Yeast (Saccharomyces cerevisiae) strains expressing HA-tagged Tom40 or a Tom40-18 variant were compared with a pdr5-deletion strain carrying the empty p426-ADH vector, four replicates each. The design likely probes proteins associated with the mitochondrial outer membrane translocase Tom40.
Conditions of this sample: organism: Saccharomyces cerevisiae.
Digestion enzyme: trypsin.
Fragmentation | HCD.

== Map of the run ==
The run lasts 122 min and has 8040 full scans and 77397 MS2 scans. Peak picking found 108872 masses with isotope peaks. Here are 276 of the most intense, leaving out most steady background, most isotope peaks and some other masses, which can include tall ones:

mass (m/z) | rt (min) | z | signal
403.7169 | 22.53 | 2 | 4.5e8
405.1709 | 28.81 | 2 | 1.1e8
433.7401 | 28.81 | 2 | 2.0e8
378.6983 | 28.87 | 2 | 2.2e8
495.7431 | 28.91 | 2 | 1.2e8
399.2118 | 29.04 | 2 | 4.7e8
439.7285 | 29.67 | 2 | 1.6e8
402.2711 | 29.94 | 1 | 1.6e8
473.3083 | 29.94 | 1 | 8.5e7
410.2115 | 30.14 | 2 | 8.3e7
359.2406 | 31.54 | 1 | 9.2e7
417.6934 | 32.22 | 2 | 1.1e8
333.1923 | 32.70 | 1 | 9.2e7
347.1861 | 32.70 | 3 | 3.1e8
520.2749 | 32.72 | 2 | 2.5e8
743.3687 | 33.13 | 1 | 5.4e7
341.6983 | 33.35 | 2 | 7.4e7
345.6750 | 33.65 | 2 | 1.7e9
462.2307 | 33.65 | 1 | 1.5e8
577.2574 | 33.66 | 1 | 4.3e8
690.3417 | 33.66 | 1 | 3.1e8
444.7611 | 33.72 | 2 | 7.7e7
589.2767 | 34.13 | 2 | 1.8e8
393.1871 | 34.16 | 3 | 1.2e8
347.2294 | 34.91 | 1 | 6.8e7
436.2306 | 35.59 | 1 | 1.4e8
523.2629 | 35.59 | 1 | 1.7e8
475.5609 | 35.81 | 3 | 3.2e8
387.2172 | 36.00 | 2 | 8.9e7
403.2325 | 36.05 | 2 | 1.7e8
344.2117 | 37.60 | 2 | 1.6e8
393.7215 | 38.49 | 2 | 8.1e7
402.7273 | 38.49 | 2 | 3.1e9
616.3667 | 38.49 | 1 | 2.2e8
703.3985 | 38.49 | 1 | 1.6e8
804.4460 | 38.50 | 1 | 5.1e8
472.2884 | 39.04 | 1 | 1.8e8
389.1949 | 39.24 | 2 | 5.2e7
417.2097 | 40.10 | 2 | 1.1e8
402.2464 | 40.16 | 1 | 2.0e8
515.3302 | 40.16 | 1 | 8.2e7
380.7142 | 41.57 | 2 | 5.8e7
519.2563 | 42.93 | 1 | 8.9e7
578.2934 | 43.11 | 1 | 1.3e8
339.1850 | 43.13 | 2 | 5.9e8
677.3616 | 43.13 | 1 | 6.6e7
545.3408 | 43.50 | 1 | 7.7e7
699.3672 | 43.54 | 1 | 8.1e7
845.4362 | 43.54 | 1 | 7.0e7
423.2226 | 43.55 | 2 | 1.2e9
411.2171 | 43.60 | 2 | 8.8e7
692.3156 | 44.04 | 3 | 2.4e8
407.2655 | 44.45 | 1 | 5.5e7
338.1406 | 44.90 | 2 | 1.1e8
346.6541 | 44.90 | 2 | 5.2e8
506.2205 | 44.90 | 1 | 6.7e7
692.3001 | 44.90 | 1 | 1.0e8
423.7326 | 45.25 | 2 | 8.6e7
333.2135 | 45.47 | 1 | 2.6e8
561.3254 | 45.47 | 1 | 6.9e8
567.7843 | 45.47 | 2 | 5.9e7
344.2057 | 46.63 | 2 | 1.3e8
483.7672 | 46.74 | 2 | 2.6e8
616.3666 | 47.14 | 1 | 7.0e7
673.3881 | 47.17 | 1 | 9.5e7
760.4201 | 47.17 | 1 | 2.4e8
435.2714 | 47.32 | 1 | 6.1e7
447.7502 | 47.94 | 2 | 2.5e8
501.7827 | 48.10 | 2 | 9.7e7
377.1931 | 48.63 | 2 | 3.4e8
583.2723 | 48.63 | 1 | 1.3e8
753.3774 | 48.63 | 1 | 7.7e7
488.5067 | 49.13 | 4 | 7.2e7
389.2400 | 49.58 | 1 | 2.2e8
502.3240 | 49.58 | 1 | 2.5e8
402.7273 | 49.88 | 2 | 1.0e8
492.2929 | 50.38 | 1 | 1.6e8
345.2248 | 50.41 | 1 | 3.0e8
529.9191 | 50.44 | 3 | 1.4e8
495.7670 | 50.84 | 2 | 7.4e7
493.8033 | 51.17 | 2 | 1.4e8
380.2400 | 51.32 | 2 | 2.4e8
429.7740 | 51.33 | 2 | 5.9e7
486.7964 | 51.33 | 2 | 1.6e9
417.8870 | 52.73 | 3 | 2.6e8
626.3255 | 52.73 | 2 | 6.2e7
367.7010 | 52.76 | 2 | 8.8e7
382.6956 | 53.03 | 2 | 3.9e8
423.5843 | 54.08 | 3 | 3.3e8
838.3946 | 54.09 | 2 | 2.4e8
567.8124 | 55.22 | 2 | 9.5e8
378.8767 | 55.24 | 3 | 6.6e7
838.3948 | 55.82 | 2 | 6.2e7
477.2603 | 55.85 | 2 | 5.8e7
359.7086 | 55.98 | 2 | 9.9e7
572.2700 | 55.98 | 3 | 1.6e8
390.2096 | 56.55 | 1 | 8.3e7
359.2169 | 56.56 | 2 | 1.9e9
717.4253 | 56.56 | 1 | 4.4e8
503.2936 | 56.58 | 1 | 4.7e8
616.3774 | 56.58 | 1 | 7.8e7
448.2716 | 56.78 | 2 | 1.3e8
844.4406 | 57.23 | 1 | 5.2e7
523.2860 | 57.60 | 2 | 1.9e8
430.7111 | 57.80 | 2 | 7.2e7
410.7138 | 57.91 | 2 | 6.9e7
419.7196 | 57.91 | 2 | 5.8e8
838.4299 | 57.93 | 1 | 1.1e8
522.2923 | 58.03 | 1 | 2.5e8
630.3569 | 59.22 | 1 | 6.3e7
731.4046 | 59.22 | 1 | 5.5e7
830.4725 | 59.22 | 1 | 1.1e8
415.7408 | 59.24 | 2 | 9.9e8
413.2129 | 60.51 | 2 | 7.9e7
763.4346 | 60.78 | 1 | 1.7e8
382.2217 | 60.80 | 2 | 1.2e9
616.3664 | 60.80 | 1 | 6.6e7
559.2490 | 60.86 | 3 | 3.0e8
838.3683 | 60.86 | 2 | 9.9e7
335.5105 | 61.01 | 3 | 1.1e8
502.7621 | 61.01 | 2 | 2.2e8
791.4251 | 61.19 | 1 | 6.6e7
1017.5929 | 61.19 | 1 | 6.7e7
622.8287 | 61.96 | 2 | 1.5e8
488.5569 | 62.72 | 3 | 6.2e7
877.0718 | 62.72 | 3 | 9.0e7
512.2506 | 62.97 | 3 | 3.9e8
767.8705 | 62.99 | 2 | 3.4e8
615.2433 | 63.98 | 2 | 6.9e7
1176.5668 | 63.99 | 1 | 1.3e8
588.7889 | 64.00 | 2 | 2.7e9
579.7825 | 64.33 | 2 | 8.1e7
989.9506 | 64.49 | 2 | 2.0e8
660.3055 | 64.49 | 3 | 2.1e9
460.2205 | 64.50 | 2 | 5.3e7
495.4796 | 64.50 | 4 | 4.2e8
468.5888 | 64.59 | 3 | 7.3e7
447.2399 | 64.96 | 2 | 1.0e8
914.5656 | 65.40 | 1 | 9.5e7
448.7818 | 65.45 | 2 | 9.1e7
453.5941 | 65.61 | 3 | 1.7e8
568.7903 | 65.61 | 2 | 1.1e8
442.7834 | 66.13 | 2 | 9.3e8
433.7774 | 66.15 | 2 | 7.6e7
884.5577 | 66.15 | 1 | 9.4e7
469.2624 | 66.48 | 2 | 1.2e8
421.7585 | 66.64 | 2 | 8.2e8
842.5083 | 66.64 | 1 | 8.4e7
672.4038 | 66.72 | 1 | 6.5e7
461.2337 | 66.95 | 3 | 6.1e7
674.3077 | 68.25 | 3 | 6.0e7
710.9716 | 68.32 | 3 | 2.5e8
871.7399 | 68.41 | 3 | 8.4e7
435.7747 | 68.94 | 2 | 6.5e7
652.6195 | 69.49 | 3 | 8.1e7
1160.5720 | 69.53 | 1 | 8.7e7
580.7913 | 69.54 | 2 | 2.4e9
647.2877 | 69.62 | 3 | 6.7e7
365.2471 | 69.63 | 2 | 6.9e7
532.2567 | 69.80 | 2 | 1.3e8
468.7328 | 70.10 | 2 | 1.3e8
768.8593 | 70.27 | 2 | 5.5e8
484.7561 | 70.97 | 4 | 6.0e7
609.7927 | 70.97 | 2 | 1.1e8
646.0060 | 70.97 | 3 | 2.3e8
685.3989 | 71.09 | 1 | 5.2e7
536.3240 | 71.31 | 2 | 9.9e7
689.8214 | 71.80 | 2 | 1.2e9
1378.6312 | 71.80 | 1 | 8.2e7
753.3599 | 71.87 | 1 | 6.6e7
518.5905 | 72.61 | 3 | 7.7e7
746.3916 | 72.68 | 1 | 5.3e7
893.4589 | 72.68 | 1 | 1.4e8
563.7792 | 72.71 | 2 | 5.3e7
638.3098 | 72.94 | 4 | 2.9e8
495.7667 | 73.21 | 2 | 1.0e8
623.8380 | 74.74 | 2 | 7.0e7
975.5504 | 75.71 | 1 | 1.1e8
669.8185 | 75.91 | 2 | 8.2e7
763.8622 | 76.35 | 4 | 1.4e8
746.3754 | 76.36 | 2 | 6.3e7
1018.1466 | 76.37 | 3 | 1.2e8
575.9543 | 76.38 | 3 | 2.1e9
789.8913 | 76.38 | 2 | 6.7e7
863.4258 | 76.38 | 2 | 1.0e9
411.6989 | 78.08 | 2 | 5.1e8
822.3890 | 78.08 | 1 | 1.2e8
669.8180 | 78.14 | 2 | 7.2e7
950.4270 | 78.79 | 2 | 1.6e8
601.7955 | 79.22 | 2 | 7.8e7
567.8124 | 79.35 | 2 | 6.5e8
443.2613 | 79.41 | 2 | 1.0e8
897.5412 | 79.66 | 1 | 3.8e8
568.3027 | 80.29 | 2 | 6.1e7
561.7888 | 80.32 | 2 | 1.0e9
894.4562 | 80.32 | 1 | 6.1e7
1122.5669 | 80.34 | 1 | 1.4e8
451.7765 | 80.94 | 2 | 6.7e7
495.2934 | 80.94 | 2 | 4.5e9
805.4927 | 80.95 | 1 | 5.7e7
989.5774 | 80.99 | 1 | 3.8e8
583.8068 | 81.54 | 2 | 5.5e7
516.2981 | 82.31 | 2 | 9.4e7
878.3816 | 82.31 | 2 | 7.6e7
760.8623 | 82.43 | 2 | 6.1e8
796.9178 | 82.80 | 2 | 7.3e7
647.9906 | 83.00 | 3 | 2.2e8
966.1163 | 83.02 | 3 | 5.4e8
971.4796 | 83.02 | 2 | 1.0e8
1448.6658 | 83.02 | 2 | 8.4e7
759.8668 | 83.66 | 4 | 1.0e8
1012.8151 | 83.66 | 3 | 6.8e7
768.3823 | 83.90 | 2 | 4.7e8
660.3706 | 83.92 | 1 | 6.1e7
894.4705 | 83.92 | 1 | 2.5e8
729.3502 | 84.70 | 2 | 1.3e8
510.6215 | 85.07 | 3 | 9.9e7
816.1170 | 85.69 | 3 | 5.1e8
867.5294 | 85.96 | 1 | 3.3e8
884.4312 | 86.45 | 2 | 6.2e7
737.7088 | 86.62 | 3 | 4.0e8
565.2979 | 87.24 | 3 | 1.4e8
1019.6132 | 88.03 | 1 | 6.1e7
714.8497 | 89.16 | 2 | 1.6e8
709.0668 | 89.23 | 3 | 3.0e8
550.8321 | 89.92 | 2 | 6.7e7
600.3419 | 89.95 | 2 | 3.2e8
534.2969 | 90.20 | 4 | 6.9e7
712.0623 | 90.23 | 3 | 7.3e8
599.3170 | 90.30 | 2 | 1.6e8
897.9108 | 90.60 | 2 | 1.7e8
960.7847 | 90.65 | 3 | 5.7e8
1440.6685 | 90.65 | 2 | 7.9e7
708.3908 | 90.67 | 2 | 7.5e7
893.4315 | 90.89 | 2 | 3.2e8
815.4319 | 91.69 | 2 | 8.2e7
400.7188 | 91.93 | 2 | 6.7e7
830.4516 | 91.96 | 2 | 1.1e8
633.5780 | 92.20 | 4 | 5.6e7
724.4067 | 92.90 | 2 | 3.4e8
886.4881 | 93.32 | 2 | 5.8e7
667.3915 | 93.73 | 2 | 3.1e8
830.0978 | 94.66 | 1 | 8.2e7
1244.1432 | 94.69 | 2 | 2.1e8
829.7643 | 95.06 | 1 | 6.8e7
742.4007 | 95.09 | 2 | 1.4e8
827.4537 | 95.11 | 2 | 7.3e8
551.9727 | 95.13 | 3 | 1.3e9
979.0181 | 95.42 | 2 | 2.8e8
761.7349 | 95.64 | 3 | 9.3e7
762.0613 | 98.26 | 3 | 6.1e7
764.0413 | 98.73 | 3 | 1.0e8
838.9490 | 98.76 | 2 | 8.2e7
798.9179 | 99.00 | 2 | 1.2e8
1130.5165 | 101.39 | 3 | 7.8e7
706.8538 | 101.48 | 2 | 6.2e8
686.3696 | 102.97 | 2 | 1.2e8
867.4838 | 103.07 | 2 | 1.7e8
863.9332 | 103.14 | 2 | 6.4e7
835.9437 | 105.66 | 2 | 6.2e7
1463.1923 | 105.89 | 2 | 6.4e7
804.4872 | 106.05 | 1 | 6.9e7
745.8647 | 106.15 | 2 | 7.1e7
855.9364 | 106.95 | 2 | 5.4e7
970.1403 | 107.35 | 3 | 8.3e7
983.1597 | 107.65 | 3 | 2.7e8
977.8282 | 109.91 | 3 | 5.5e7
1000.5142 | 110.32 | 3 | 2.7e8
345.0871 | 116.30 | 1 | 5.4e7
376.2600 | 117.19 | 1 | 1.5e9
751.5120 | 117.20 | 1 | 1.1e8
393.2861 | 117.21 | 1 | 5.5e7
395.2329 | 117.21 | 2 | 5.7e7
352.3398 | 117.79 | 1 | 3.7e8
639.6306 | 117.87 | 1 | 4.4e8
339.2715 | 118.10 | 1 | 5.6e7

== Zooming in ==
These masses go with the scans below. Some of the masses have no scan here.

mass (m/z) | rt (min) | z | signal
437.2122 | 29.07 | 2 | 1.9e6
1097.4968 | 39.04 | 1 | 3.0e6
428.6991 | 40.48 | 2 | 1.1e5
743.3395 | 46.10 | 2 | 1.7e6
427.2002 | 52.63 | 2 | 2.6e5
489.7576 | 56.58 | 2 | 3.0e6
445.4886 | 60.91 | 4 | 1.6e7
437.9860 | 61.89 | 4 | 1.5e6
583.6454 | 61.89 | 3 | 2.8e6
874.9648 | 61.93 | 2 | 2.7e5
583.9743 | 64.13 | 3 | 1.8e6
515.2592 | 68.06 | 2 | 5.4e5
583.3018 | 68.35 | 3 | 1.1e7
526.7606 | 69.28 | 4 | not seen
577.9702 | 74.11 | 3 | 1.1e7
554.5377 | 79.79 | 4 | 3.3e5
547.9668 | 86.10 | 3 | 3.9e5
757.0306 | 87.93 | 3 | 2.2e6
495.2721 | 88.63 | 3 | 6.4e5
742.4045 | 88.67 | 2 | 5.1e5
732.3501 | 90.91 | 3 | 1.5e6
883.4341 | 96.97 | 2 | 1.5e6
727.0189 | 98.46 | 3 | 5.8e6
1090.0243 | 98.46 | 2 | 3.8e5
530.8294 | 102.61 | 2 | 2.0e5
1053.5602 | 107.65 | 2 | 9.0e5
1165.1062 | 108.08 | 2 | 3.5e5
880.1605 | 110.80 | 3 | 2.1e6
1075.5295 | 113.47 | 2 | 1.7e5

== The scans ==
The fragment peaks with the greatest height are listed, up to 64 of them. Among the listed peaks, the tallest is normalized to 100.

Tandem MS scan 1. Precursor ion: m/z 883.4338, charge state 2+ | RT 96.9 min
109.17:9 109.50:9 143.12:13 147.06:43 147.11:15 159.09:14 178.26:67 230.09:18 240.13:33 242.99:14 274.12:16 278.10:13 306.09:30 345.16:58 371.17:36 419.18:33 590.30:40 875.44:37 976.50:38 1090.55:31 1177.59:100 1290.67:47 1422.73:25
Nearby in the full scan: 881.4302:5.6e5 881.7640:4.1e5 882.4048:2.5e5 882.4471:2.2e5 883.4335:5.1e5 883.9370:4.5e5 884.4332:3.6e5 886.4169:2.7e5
Peak annotations:
- 147.11: y1
- 590.30: y5
- 976.50: y9
- 1090.55: y10
- 1177.59: y11
- 1290.67: y12
- 345.16: b3
- 143.12: a2
- 274.12: int VC[+71.0371]
- 278.10: int C[+71.0371]M-28
- 306.09: int C[+71.0371]M
Hits:
1. AVC[+71.0371]MLSNTTAIADAWK | fairly high, 90%

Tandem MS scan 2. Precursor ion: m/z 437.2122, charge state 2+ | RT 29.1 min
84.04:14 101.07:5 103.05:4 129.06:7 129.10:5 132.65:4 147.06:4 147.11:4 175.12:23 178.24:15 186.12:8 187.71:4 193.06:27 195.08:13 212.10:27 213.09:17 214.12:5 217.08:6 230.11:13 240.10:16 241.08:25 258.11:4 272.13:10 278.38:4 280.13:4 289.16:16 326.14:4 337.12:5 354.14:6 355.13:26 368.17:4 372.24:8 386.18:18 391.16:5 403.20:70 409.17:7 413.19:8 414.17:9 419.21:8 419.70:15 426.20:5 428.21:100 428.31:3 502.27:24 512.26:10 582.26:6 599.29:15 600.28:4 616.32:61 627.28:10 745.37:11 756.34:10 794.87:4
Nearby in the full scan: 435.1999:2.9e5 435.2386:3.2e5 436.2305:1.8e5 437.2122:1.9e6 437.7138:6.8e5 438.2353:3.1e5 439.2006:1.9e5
Peak annotations:
- 175.12: y1
- 289.16: y2
- 403.20: y3
- 502.27: y4
- 616.32: y5
- 745.37: y6
- 258.11: b2
- 272.13: y2-17
- 386.18: y3-17
- 599.29: y5-17
- 240.10: b2-18
- 241.08: b2-17
- 354.14: b3-18
- 355.13: b3-17
- 101.07: a1
- 230.11: a2
- 428.21: precursor-18^2
- 186.12: int NV-28
- 214.12: int NV
- 84.04: Imm-E-18
Hits:
1. QENVNNR | high, 99%

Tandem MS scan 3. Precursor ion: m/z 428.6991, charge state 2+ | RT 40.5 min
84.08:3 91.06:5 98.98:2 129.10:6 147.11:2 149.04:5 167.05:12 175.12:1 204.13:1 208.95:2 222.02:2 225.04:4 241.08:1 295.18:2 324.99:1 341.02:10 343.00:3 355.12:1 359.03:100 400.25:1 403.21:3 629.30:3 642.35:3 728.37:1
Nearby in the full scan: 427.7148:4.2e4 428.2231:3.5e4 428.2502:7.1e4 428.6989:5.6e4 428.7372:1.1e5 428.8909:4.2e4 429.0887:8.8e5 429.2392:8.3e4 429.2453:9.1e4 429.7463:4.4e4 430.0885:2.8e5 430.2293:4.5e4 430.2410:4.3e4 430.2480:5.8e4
Compared with scan 2, this peptide measures about 17.03 Da lighter. The peaks in common include scan 2's y1 and y3. Moved by the same mass: that scan's b2 to 241.08.
Peak annotations:
- 175.12: y1
- 403.21: y3
- 241.08: b2
- 355.12: b3
Hits:
1. [Gln->pyro-Glu]-QENVNNR | fairly high, 90%

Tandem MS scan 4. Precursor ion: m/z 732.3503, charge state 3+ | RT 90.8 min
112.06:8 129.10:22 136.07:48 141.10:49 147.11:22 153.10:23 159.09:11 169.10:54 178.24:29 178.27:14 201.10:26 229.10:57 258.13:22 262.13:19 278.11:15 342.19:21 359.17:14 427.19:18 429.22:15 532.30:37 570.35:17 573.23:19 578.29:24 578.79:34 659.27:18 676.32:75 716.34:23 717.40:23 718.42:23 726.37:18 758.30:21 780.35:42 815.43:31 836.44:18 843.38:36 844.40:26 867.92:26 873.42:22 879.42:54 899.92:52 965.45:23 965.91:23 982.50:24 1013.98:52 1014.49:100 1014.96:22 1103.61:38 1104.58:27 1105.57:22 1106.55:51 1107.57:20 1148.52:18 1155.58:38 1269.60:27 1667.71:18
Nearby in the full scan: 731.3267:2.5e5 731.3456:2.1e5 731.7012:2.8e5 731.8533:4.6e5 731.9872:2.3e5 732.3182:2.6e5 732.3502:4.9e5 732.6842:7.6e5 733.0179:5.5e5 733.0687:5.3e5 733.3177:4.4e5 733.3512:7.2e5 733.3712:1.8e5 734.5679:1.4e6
Peak annotations:
- 147.11: y1
- 262.13: y2
- 780.35: y6
- 879.42: y7
- 1106.55: y9
- 1269.60: y10
- 843.38: y14^2
- 899.92: y15^2
- 965.45: y16^2
- 1013.98: y17^2
- 169.10: b2
- 129.10: y1-18
- 676.32: y11-17^2
- 141.10: a2
- 659.27: int PMISDD
- 136.07: Imm-Y
- 1014.49: y17^2 M+1
Hits:
1. PAPMISDDVYNIVM[Oxidation]ENKDK | high, 99%

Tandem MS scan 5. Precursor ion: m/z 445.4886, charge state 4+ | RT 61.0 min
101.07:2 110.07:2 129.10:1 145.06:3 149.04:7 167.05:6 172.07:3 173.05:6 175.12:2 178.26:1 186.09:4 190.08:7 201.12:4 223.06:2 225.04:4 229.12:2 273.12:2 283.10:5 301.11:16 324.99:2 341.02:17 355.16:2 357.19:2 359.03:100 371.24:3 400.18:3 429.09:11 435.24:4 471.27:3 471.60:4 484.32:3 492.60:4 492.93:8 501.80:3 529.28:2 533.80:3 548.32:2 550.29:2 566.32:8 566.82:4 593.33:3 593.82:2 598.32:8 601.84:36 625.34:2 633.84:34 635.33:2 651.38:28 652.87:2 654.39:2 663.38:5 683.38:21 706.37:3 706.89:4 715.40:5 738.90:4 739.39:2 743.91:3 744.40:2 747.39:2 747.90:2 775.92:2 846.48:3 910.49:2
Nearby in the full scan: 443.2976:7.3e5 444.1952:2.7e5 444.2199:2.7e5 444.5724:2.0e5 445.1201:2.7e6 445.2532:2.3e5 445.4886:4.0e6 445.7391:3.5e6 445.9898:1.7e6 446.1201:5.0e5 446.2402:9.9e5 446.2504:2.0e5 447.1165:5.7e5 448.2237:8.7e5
Peak annotations:
- 435.24: y3
- 548.32: y4
- 910.49: y7
- 533.80: y8^2
- 598.32: y9^2
- 633.84: y10^2
- 683.38: y11^2
- 747.90: y12^2
- 371.24: y3-64
- 484.32: y4-64
- 501.80: y8-64^2
- 566.32: y9-64^2
- 601.84: y10-64^2
- 651.38: y11-64^2
- 738.90: y12-18^2
- 739.39: y12-17^2
- 101.07: Imm-Q
- 110.07: Imm-H
Hits:
1. LNGEVAERPQHLVM[Oxidation]R[Methyl] | medium, 65%
2. LNGEVAER[Methyl]PQHLVM[Oxidation]R | very low, 10%
3. something else | very low, 25%
Same sequence; the site is what is uncertain.

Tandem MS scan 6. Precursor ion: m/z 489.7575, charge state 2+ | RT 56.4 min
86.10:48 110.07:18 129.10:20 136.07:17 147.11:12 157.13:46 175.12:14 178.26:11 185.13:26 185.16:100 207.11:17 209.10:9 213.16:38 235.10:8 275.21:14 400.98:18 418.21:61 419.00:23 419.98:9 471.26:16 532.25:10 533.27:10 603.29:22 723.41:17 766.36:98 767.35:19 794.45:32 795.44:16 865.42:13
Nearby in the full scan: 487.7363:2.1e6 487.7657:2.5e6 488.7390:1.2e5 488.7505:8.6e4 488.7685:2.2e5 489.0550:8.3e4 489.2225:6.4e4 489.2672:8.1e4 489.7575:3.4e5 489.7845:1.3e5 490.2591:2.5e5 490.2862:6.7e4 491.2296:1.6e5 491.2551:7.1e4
Peak annotations:
- 147.11: y1
- 418.21: y3
- 532.25: y4
- 603.29: y5
- 766.36: y6
- 865.42: y7
- 213.16: b2
- 129.10: y1-18
- 185.16: a2
- 86.10: Imm-L/I
- 136.07: Imm-Y
Hits:
1. IVYANPC[+71.0371]K | fairly high, 90%

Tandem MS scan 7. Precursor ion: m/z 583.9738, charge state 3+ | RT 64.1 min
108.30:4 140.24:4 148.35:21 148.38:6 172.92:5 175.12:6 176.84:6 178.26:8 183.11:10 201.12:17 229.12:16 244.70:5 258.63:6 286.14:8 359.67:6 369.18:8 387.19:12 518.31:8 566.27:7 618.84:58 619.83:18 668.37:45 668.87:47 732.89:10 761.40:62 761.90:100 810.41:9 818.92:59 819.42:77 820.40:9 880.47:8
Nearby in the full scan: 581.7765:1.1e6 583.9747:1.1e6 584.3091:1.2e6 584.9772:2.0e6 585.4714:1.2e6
Peak annotations:
- 175.12: y1
- 518.31: y4
- 880.47: y7
- 618.84: y10^2
- 668.37: y11^2
- 732.89: y12^2
- 761.40: y13^2
- 818.92: y14^2
- 229.12: b2
- 286.14: b3
- 810.41: y14-17^2
- 201.12: a2
- 668.87: y11^2 M+1
- 761.90: y13^2 M+1
- 819.42: y14^2 M+1
Hits:
1. LN[Deamidated]GEVAERPQHLVMR | high, 99%

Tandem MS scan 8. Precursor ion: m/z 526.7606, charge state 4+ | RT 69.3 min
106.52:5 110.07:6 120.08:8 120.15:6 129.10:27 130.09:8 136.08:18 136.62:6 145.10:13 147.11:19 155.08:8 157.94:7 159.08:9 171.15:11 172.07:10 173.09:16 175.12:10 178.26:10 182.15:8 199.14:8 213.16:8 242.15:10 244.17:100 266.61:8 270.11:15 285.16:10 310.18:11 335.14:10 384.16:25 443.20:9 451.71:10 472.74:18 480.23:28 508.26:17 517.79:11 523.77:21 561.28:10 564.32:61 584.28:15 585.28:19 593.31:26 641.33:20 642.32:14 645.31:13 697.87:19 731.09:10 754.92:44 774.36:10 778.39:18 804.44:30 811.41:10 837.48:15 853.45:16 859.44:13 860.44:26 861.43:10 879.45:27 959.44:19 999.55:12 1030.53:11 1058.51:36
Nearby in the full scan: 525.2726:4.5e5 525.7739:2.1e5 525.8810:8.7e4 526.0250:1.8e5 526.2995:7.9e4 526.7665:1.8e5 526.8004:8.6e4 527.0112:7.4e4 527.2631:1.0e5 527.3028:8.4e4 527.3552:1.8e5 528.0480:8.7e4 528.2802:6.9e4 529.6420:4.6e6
Peak annotations:
- 147.11: y1
- 564.32: y5
- 523.77: y10^2
- 266.61: b4^2
- 645.31: b5
- 774.36: b6
- 451.71: b7^2
- 959.44: b8
- 480.23: b8^2
- 1058.51: b9
- 443.20: b12^3
- 129.10: y1-18
- 130.09: y1-17
- 593.31: y12-17^2
- 778.39: y15-17^2
- 270.11: int PGD
- 285.16: int QGV
- 384.16: int PGDN
- 508.26: int HEQL
- 110.07: Imm-H
- 120.08: Imm-F
Hits:
1. HHEQLEQGVPGDNVGFNVK | high, 99%

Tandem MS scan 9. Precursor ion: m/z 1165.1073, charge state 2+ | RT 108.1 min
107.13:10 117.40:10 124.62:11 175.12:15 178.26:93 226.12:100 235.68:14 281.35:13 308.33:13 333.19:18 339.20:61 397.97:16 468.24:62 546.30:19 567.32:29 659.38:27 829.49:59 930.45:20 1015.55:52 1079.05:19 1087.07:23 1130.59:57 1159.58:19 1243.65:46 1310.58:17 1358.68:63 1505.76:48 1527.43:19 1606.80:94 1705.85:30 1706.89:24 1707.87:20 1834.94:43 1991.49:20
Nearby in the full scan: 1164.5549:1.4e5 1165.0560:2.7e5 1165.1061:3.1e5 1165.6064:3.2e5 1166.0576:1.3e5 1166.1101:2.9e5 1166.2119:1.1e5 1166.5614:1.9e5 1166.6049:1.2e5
Peak annotations:
- 175.12: y1
- 333.19: y3
- 546.30: y5
- 659.38: y6
- 829.49: y8
- 1015.55: y10
- 1130.59: y11
- 1243.65: y12
- 1358.68: y13
- 1505.76: y14
- 1606.80: y15
- 1705.85: y16
- 1834.94: y17
- 1087.07: y20^2
- 226.12: int PQ
- 339.20: int PQI
- 468.24: int PQIE
Hits:
1. GVPQIEVTFDIDADGIINVSAR | high, 99%

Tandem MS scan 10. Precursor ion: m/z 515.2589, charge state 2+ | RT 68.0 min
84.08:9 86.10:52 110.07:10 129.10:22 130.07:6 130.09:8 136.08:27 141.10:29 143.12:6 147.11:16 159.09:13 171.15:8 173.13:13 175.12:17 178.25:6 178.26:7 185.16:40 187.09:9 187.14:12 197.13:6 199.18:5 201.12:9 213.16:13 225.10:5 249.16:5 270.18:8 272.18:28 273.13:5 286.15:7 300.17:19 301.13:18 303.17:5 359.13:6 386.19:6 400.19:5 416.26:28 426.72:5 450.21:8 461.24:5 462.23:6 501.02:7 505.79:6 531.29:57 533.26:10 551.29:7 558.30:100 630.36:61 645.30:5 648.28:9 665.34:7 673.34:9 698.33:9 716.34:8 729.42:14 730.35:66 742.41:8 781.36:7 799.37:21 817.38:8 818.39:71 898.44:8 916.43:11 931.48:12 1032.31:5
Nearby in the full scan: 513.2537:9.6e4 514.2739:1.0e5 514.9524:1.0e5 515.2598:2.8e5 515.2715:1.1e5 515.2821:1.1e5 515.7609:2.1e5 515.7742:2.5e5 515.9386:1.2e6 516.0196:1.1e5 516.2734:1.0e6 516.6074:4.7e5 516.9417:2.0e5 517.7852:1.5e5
Peak annotations:
- 175.12: y1
- 303.17: y2
- 461.24: y4
- 558.30: y5
- 673.34: y6
- 730.35: y7
- 916.43: y8
- 300.17: b2
- 286.15: y2-17
- 450.21: y8-17^2
- 272.18: a2
- 359.13: int WGD
- 86.10: Imm-L/I
- 159.09: Imm-W
Hits:
1. LWGDPSAQR | high, 99%
Further peaks fit a co-eluting peptide: YHTVGSATVVDLQR, 3+, precursor 515.94. Ions: b2 301.13, y3 416.26, y4 531.29, y5 630.36, b6 645.30, b7 716.34, y6 729.42, b8 817.38

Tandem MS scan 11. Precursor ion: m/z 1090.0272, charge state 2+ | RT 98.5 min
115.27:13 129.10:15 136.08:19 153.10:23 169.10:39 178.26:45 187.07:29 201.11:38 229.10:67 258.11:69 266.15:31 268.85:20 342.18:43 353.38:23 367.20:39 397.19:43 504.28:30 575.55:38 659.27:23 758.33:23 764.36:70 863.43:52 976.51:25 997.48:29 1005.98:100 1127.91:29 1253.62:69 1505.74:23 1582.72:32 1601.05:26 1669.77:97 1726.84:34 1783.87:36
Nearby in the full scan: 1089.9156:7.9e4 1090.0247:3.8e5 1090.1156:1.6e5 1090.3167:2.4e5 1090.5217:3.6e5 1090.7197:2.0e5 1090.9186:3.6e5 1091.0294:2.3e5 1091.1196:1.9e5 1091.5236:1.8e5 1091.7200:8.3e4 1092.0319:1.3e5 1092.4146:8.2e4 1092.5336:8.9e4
Compared with scan 4, this peptide measures about 15.99 Da lighter. Shared peaks include that scan's b2. Moved by the same mass, divided by the ion's charge: scan 4's y6 to 764.36, y7 to 863.43, y10 to 1253.62, y17^2 to 1005.98.
Peak annotations:
- 504.28: y4
- 764.36: y6
- 863.43: y7
- 976.51: y8
- 1253.62: y10
- 1582.72: y13
- 1669.77: y14
- 1005.98: y17^2
- 169.10: b2
- 266.15: b3
- 397.19: b4
- 129.10: y1-18
- 997.48: y17-17^2
- 201.11: int PM-28
- 229.10: int PM
- 342.18: int PMI
- 136.08: Imm-Y
Hits:
1. PAPMISDDVYNIVMENKDK | high, 99%

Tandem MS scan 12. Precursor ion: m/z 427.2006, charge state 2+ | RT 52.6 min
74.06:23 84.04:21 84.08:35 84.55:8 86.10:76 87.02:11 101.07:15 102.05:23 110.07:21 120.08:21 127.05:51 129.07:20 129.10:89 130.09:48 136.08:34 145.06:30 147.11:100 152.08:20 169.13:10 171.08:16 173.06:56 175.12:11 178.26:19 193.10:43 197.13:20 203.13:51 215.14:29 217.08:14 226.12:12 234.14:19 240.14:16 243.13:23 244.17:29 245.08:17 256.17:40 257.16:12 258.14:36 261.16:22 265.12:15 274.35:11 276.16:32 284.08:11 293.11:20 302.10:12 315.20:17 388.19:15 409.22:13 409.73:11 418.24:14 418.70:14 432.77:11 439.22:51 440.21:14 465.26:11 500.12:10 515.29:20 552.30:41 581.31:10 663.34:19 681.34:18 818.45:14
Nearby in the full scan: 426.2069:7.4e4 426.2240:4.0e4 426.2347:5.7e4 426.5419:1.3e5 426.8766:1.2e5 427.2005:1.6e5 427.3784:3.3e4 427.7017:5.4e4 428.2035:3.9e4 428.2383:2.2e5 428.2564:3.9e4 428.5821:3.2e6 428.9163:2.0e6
Peak annotations:
- 147.11: y1
- 276.16: y2
- 439.22: y3
- 552.30: y4
- 681.34: y5
- 173.06: b2
- 302.10: b3
- 129.10: y1-18
- 130.09: y1-17
- 258.14: y2-18
- 663.34: y5-18
- 284.08: b3-18
- 145.06: a2
- 84.04: Imm-E-18
- 84.08: Imm-K-17
- 86.10: Imm-L/I
- 102.05: Imm-E
- 136.08: Imm-Y
Hits:
1. GDELYEK | high, 99%

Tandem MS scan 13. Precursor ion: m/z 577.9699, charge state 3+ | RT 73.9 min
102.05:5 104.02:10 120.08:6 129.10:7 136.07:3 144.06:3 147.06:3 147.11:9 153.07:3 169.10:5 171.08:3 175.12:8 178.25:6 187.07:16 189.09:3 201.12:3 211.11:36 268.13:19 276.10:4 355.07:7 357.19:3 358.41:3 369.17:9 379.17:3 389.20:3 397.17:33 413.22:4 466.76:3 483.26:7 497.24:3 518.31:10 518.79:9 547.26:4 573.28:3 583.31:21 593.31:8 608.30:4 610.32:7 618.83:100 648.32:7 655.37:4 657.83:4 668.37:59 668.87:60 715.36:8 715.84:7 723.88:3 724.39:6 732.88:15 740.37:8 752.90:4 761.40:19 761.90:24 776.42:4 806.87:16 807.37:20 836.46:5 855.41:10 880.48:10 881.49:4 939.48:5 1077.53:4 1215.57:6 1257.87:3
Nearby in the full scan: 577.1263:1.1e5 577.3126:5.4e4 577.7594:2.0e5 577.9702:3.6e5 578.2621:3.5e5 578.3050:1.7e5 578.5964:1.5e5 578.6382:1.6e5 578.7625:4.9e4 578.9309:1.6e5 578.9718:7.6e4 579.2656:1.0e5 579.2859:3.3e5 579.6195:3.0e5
Relative to scan 7, the neutral mass is about 18.01 Da lighter. Shared peaks include that scan's y1, y4, y7, y10^2, y11^2, y12^2 and y13^2. Shifted by that mass: scan 7's b2 to 211.11, b3 to 268.13.
Peak annotations:
- 175.12: y1
- 518.31: y4
- 655.37: y5
- 880.48: y7
- 518.79: y8^2
- 583.31: y9^2
- 618.83: y10^2
- 668.37: y11^2
- 732.88: y12^2
- 761.40: y13^2
- 211.11: b2
- 268.13: b3
- 397.17: b4
- 1077.53: b10
- 610.32: y10-17^2
- 723.88: y12-18^2
- 369.17: a4
- 187.07: int GE
- 357.19: int AER
- 102.05: Imm-E
- 668.87: y11^2 M+1
- 761.90: y13^2 M+1
Hits:
1. LN[Ammonia-loss]GEVAERPQHLVMR | medium, 75%
2. something else | very low, 25%

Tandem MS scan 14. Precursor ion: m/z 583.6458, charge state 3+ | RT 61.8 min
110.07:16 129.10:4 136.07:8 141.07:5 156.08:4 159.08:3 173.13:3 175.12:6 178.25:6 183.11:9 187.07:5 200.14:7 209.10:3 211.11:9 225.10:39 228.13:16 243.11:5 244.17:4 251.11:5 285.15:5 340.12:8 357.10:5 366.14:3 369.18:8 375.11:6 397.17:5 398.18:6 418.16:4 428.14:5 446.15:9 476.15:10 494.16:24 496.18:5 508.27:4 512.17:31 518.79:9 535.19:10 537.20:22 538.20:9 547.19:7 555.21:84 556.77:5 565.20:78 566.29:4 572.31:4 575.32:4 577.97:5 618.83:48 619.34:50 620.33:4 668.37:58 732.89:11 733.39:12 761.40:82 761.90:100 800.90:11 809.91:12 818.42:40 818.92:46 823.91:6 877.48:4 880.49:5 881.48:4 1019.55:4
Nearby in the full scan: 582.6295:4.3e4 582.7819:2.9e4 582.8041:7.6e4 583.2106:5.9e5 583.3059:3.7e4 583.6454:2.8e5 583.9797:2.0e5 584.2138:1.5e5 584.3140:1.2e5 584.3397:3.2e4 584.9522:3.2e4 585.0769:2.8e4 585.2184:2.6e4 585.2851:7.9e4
Against scan 7, the neutral mass is about 0.98 Da lighter. Recurring here: that scan's y1, y10^2, y11^2, y12^2 and y13^2. Moved by the same mass, divided by the ion's charge: scan 7's b2 to 228.13, b3 to 285.15, y14^2 to 818.42.
Peak annotations:
- 175.12: y1
- 518.79: y8^2
- 618.83: y10^2
- 668.37: y11^2
- 732.89: y12^2
- 761.40: y13^2
- 818.42: y14^2
- 228.13: b2
- 285.15: b3
- 1019.55: y8-17
- 809.91: y14-17^2
- 211.11: b2-17
- 397.17: b4-17
- 566.29: b6-18
- 200.14: a2
- 577.97: precursor-17^3
- 110.07: Imm-H
- 619.34: y10^2 M+1
- 733.39: y12^2 M+1
- 761.90: y13^2 M+1
- 818.92: y14^2 M+1
Hits:
1. LNGEVAERPQHLVMR | high, 99%

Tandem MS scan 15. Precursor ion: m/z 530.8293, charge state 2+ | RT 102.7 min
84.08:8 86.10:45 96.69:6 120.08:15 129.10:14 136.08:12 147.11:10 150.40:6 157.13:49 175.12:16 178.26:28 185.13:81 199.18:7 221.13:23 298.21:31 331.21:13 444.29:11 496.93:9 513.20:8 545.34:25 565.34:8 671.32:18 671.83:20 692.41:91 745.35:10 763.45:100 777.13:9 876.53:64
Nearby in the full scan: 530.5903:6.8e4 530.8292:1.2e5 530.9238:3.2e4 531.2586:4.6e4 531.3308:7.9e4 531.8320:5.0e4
Peak annotations:
- 147.11: y1
- 545.34: y4
- 692.41: y5
- 763.45: y6
- 876.53: y7
- 185.13: b2
- 298.21: b3
- 129.10: y1-18
- 157.13: a2
- 84.08: Imm-K-17
- 86.10: Imm-L/I
- 120.08: Imm-F
Hits:
1. AILAFLREK | high, 99%

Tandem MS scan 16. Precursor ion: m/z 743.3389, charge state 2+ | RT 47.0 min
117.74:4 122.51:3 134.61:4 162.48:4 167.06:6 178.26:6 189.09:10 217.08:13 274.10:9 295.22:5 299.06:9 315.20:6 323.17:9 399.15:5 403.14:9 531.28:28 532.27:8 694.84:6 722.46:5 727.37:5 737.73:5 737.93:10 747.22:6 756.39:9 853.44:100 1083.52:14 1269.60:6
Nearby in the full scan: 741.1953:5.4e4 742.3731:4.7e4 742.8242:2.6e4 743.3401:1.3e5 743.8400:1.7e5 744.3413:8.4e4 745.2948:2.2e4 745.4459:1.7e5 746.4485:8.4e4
Peak annotations:
- 531.28: y5
- 756.39: y7
- 853.44: y8
- 1083.52: y10
- 1269.60: y12
- 217.08: b2
- 274.10: b3
- 403.14: b4
- 189.09: a2
- 323.17: int PPQ
Hits:
1. SEGETEPPQPAESK | fairly high, 90%

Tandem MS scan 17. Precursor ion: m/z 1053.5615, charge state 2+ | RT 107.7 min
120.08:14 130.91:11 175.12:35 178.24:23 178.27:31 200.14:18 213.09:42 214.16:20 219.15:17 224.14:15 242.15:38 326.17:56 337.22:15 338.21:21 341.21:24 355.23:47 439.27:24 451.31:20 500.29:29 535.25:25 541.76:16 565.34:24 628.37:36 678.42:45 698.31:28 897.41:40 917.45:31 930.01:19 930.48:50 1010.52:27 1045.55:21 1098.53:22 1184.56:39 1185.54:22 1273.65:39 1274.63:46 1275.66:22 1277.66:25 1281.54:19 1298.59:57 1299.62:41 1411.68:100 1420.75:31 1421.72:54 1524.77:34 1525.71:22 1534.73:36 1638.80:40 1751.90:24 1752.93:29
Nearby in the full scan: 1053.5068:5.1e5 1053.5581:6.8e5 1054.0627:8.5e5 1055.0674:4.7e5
Peak annotations:
- 175.12: y1
- 535.25: y5
- 698.31: y6
- 897.41: y8
- 1184.56: y11
- 1298.59: y12
- 1411.68: y13
- 1524.77: y14
- 1638.80: y15
- 1751.90: y16
- 242.15: b2
- 355.23: b3
- 224.14: b2-18
- 337.22: b3-18
- 338.21: b3-17
- 565.34: b5-17
- 678.42: b6-17
- 214.16: a2
Hits:
1. QLLLNILNSSIAQYSGSER | high, 99%

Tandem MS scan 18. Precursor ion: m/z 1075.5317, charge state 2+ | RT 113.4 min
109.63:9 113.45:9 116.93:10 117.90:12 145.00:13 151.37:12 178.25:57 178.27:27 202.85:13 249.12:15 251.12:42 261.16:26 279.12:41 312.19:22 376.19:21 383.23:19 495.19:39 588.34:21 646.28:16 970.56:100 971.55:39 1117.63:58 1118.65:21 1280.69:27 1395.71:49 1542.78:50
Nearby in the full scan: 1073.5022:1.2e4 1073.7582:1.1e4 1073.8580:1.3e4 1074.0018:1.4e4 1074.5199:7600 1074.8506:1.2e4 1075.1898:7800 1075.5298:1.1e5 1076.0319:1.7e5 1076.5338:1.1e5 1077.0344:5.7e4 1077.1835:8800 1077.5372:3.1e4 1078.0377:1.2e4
Peak annotations:
- 261.16: y2
- 376.19: y3
- 588.34: y5
- 970.56: y9
- 1117.63: y10
- 1280.69: y11
- 1395.71: y12
- 1542.78: y13
- 279.12: b2
- 495.19: b4
- 251.12: a2
- 249.12: int FT
- 312.19: int PIT
- 383.23: int PITA
Hits:
1. MFTDLFDYFPITALVDNK | high, 99%

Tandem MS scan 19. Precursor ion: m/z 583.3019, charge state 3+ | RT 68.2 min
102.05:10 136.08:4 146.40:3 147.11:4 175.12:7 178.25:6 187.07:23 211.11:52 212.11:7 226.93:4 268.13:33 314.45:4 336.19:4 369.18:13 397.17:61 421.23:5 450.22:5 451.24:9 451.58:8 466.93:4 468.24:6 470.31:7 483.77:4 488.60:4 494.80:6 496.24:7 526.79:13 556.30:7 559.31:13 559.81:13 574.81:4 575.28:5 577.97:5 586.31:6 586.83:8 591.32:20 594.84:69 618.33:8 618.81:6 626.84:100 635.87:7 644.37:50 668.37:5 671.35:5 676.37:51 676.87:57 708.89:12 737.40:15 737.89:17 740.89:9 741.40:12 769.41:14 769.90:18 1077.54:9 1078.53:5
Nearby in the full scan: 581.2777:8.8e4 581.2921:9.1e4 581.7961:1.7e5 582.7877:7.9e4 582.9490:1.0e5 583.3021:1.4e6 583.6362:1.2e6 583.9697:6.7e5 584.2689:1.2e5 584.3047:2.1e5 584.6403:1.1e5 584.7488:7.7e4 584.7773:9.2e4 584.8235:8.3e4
Peak annotations:
- 175.12: y1
- 421.23: y3
- 336.19: y5^2
- 526.79: y8^2
- 591.32: y9^2
- 626.84: y10^2
- 676.37: y11^2
- 740.89: y12^2
- 769.41: y13^2
- 211.11: b2
- 268.13: b3
- 397.17: b4
- 496.24: b5
- 1077.54: b10
- 470.31: y4-64
- 594.84: y10-64^2
- 618.33: y10-17^2
- 644.37: y11-64^2
- 737.40: y13-64^2
- 369.18: a4
- 187.07: int GE
- 102.05: Imm-E
- 676.87: y11^2 M+1
- 769.90: y13^2 M+1
Hits:
1. LN[Ammonia-loss]GEVAERPQHLVM[Oxidation]R | medium, 75%
2. something else | very low, 25%

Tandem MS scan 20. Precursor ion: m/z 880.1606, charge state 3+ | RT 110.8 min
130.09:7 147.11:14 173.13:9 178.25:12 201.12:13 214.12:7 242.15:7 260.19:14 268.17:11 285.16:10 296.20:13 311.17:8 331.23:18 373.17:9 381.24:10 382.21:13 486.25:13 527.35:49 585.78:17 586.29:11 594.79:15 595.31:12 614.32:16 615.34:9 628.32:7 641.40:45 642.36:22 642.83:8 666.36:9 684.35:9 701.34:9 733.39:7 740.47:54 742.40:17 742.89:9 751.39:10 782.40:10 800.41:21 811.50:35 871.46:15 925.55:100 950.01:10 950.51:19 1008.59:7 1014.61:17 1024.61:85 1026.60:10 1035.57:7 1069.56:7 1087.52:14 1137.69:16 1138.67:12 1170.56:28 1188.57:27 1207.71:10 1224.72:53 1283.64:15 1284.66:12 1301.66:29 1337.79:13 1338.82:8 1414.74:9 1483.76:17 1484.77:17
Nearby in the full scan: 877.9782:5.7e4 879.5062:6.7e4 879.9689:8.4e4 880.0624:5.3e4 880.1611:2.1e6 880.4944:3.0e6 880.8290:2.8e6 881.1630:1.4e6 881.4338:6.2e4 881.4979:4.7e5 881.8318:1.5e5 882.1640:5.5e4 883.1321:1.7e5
Peak annotations:
- 147.11: y1
- 260.19: y2
- 331.23: y3
- 527.35: y5
- 641.40: y6
- 740.47: y7
- 811.50: y8
- 925.55: y9
- 1024.61: y10
- 1137.69: y11
- 1224.72: y12
- 373.17: b3
- 486.25: b4
- 614.32: b5
- 701.34: b6
- 800.41: b7
- 871.46: b8
- 1087.52: b10
- 1188.57: b11
- 594.79: b11^2
- 1301.66: b12
- 1414.74: b13
- 751.39: b14^2
- 950.01: b18^2
- 130.09: y1-17
- 1207.71: y12-17
- 782.40: b7-18
- 1170.56: b11-18
- 585.78: b11-18^2
- 1283.64: b12-18
- 642.83: b12-17^2
- 1483.76: b14-18
- 742.89: b14-17^2
- 173.13: int IS-28
- 201.12: int IS
- 214.12: int VN
- 242.15: int IQ
- 268.17: int PVA
- 285.16: int VNA
- 311.17: int VNP
- 382.21: int AVNP
- 950.51: b18^2 M+1
- 1484.77: b14-18 M+1
Hits:
1. DKEIQSVASETLISIVNAVNPVAIK | high, 99%

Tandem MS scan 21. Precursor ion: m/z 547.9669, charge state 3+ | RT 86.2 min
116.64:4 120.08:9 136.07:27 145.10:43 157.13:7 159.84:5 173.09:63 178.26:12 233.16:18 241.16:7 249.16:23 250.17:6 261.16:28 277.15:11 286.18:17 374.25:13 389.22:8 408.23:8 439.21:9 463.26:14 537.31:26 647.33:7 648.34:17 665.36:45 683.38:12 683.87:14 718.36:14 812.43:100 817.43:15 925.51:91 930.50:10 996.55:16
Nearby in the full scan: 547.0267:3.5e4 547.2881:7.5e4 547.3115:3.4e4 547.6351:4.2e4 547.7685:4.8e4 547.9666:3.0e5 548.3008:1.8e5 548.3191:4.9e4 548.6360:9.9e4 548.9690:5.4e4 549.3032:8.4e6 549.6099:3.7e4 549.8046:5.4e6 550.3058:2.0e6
Peak annotations:
- 647.33: y5
- 718.36: y6
- 817.43: y7
- 930.50: y8
- 683.38: y12^2
- 277.15: b2
- 249.16: a2
- 120.08: Imm-F
- 136.07: Imm-Y
- 683.87: y12^2 M+1
Hits:
1. YLLANHLVANFPNR | fairly high, 90%

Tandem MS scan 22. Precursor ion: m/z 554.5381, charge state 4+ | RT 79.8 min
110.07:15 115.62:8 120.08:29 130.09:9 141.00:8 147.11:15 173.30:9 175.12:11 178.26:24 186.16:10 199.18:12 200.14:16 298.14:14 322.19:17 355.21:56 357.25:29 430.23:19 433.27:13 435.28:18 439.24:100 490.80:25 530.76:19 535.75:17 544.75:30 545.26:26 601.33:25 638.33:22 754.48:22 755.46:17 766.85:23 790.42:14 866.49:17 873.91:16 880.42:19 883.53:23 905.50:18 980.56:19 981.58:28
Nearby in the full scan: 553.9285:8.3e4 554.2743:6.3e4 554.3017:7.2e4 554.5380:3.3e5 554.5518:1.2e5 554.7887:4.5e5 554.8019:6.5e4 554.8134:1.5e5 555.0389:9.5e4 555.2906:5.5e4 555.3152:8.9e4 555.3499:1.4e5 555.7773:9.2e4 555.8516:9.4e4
Peak annotations:
- 147.11: y1
- 357.25: y3
- 754.48: y7
- 883.53: y8
- 980.56: y9
- 490.80: y9^2
- 544.75: b9^2
- 766.85: b13^2
- 130.09: y1-17
- 866.49: y8-17
- 433.27: y8-18^2
- 535.75: b9-18^2
- 298.14: int PEA
- 110.07: Imm-H
- 120.08: Imm-F
Hits:
1. PSHHYEISHFPEAVNIPIK | fairly high, 90%

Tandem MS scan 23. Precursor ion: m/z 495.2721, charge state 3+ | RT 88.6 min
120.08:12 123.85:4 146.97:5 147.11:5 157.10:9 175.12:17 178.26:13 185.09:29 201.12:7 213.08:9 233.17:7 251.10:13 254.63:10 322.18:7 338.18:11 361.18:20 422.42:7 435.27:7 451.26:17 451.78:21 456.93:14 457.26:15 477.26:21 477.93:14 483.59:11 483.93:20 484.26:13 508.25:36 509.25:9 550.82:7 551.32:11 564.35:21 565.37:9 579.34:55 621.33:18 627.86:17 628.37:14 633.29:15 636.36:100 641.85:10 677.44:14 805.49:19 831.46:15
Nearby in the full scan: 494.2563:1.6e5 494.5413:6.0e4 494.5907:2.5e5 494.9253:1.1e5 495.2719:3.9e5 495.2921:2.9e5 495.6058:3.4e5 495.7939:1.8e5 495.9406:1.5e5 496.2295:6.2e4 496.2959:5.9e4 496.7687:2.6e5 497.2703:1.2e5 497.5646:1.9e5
Peak annotations:
- 175.12: y1
- 361.18: y3
- 508.25: y4
- 254.63: y4^2
- 621.33: y5
- 831.46: y7
- 579.34: y10^2
- 636.36: y11^2
- 456.93: y12^3
- 213.08: b2
- 627.86: y11-17^2
- 185.09: a2
- 120.08: Imm-F
Hits:
1. DPNGIRPLLFGER | high, 99%

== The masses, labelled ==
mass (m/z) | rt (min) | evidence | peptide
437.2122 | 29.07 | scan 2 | QENVNNR
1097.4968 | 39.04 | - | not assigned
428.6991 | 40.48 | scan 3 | [Gln->pyro-Glu]-QENVNNR
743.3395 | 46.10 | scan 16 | SEGETEPPQPAESK
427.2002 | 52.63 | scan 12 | GDELYEK
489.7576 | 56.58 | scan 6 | IVYANPC[+71.0371]K
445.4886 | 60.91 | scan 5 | LNGEVAERPQHLVM[Oxidation]R[Methyl] (uncertain)
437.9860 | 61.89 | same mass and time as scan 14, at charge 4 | LNGEVAERPQHLVMR
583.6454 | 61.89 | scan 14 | LNGEVAERPQHLVMR
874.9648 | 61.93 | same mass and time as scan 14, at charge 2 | LNGEVAERPQHLVMR
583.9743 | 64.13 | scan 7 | LN[Deamidated]GEVAERPQHLVMR
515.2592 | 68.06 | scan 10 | LWGDPSAQR
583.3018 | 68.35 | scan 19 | LN[Ammonia-loss]GEVAERPQHLVM[Oxidation]R (uncertain)
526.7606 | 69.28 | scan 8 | HHEQLEQGVPGDNVGFNVK
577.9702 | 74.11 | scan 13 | LN[Ammonia-loss]GEVAERPQHLVMR (uncertain)
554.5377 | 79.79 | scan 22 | PSHHYEISHFPEAVNIPIK
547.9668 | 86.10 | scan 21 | YLLANHLVANFPNR
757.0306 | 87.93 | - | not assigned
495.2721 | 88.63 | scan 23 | DPNGIRPLLFGER
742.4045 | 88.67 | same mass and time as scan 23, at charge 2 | DPNGIRPLLFGER
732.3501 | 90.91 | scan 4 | PAPMISDDVYNIVM[Oxidation]ENKDK
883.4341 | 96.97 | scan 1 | AVC[+71.0371]MLSNTTAIADAWK
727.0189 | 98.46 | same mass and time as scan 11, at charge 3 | PAPMISDDVYNIVMENKDK
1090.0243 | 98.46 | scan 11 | PAPMISDDVYNIVMENKDK
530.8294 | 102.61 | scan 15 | AILAFLREK
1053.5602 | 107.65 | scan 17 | QLLLNILNSSIAQYSGSER
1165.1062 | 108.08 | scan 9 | GVPQIEVTFDIDADGIINVSAR
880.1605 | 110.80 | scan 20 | DKEIQSVASETLISIVNAVNPVAIK
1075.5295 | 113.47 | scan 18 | MFTDLFDYFPITALVDNK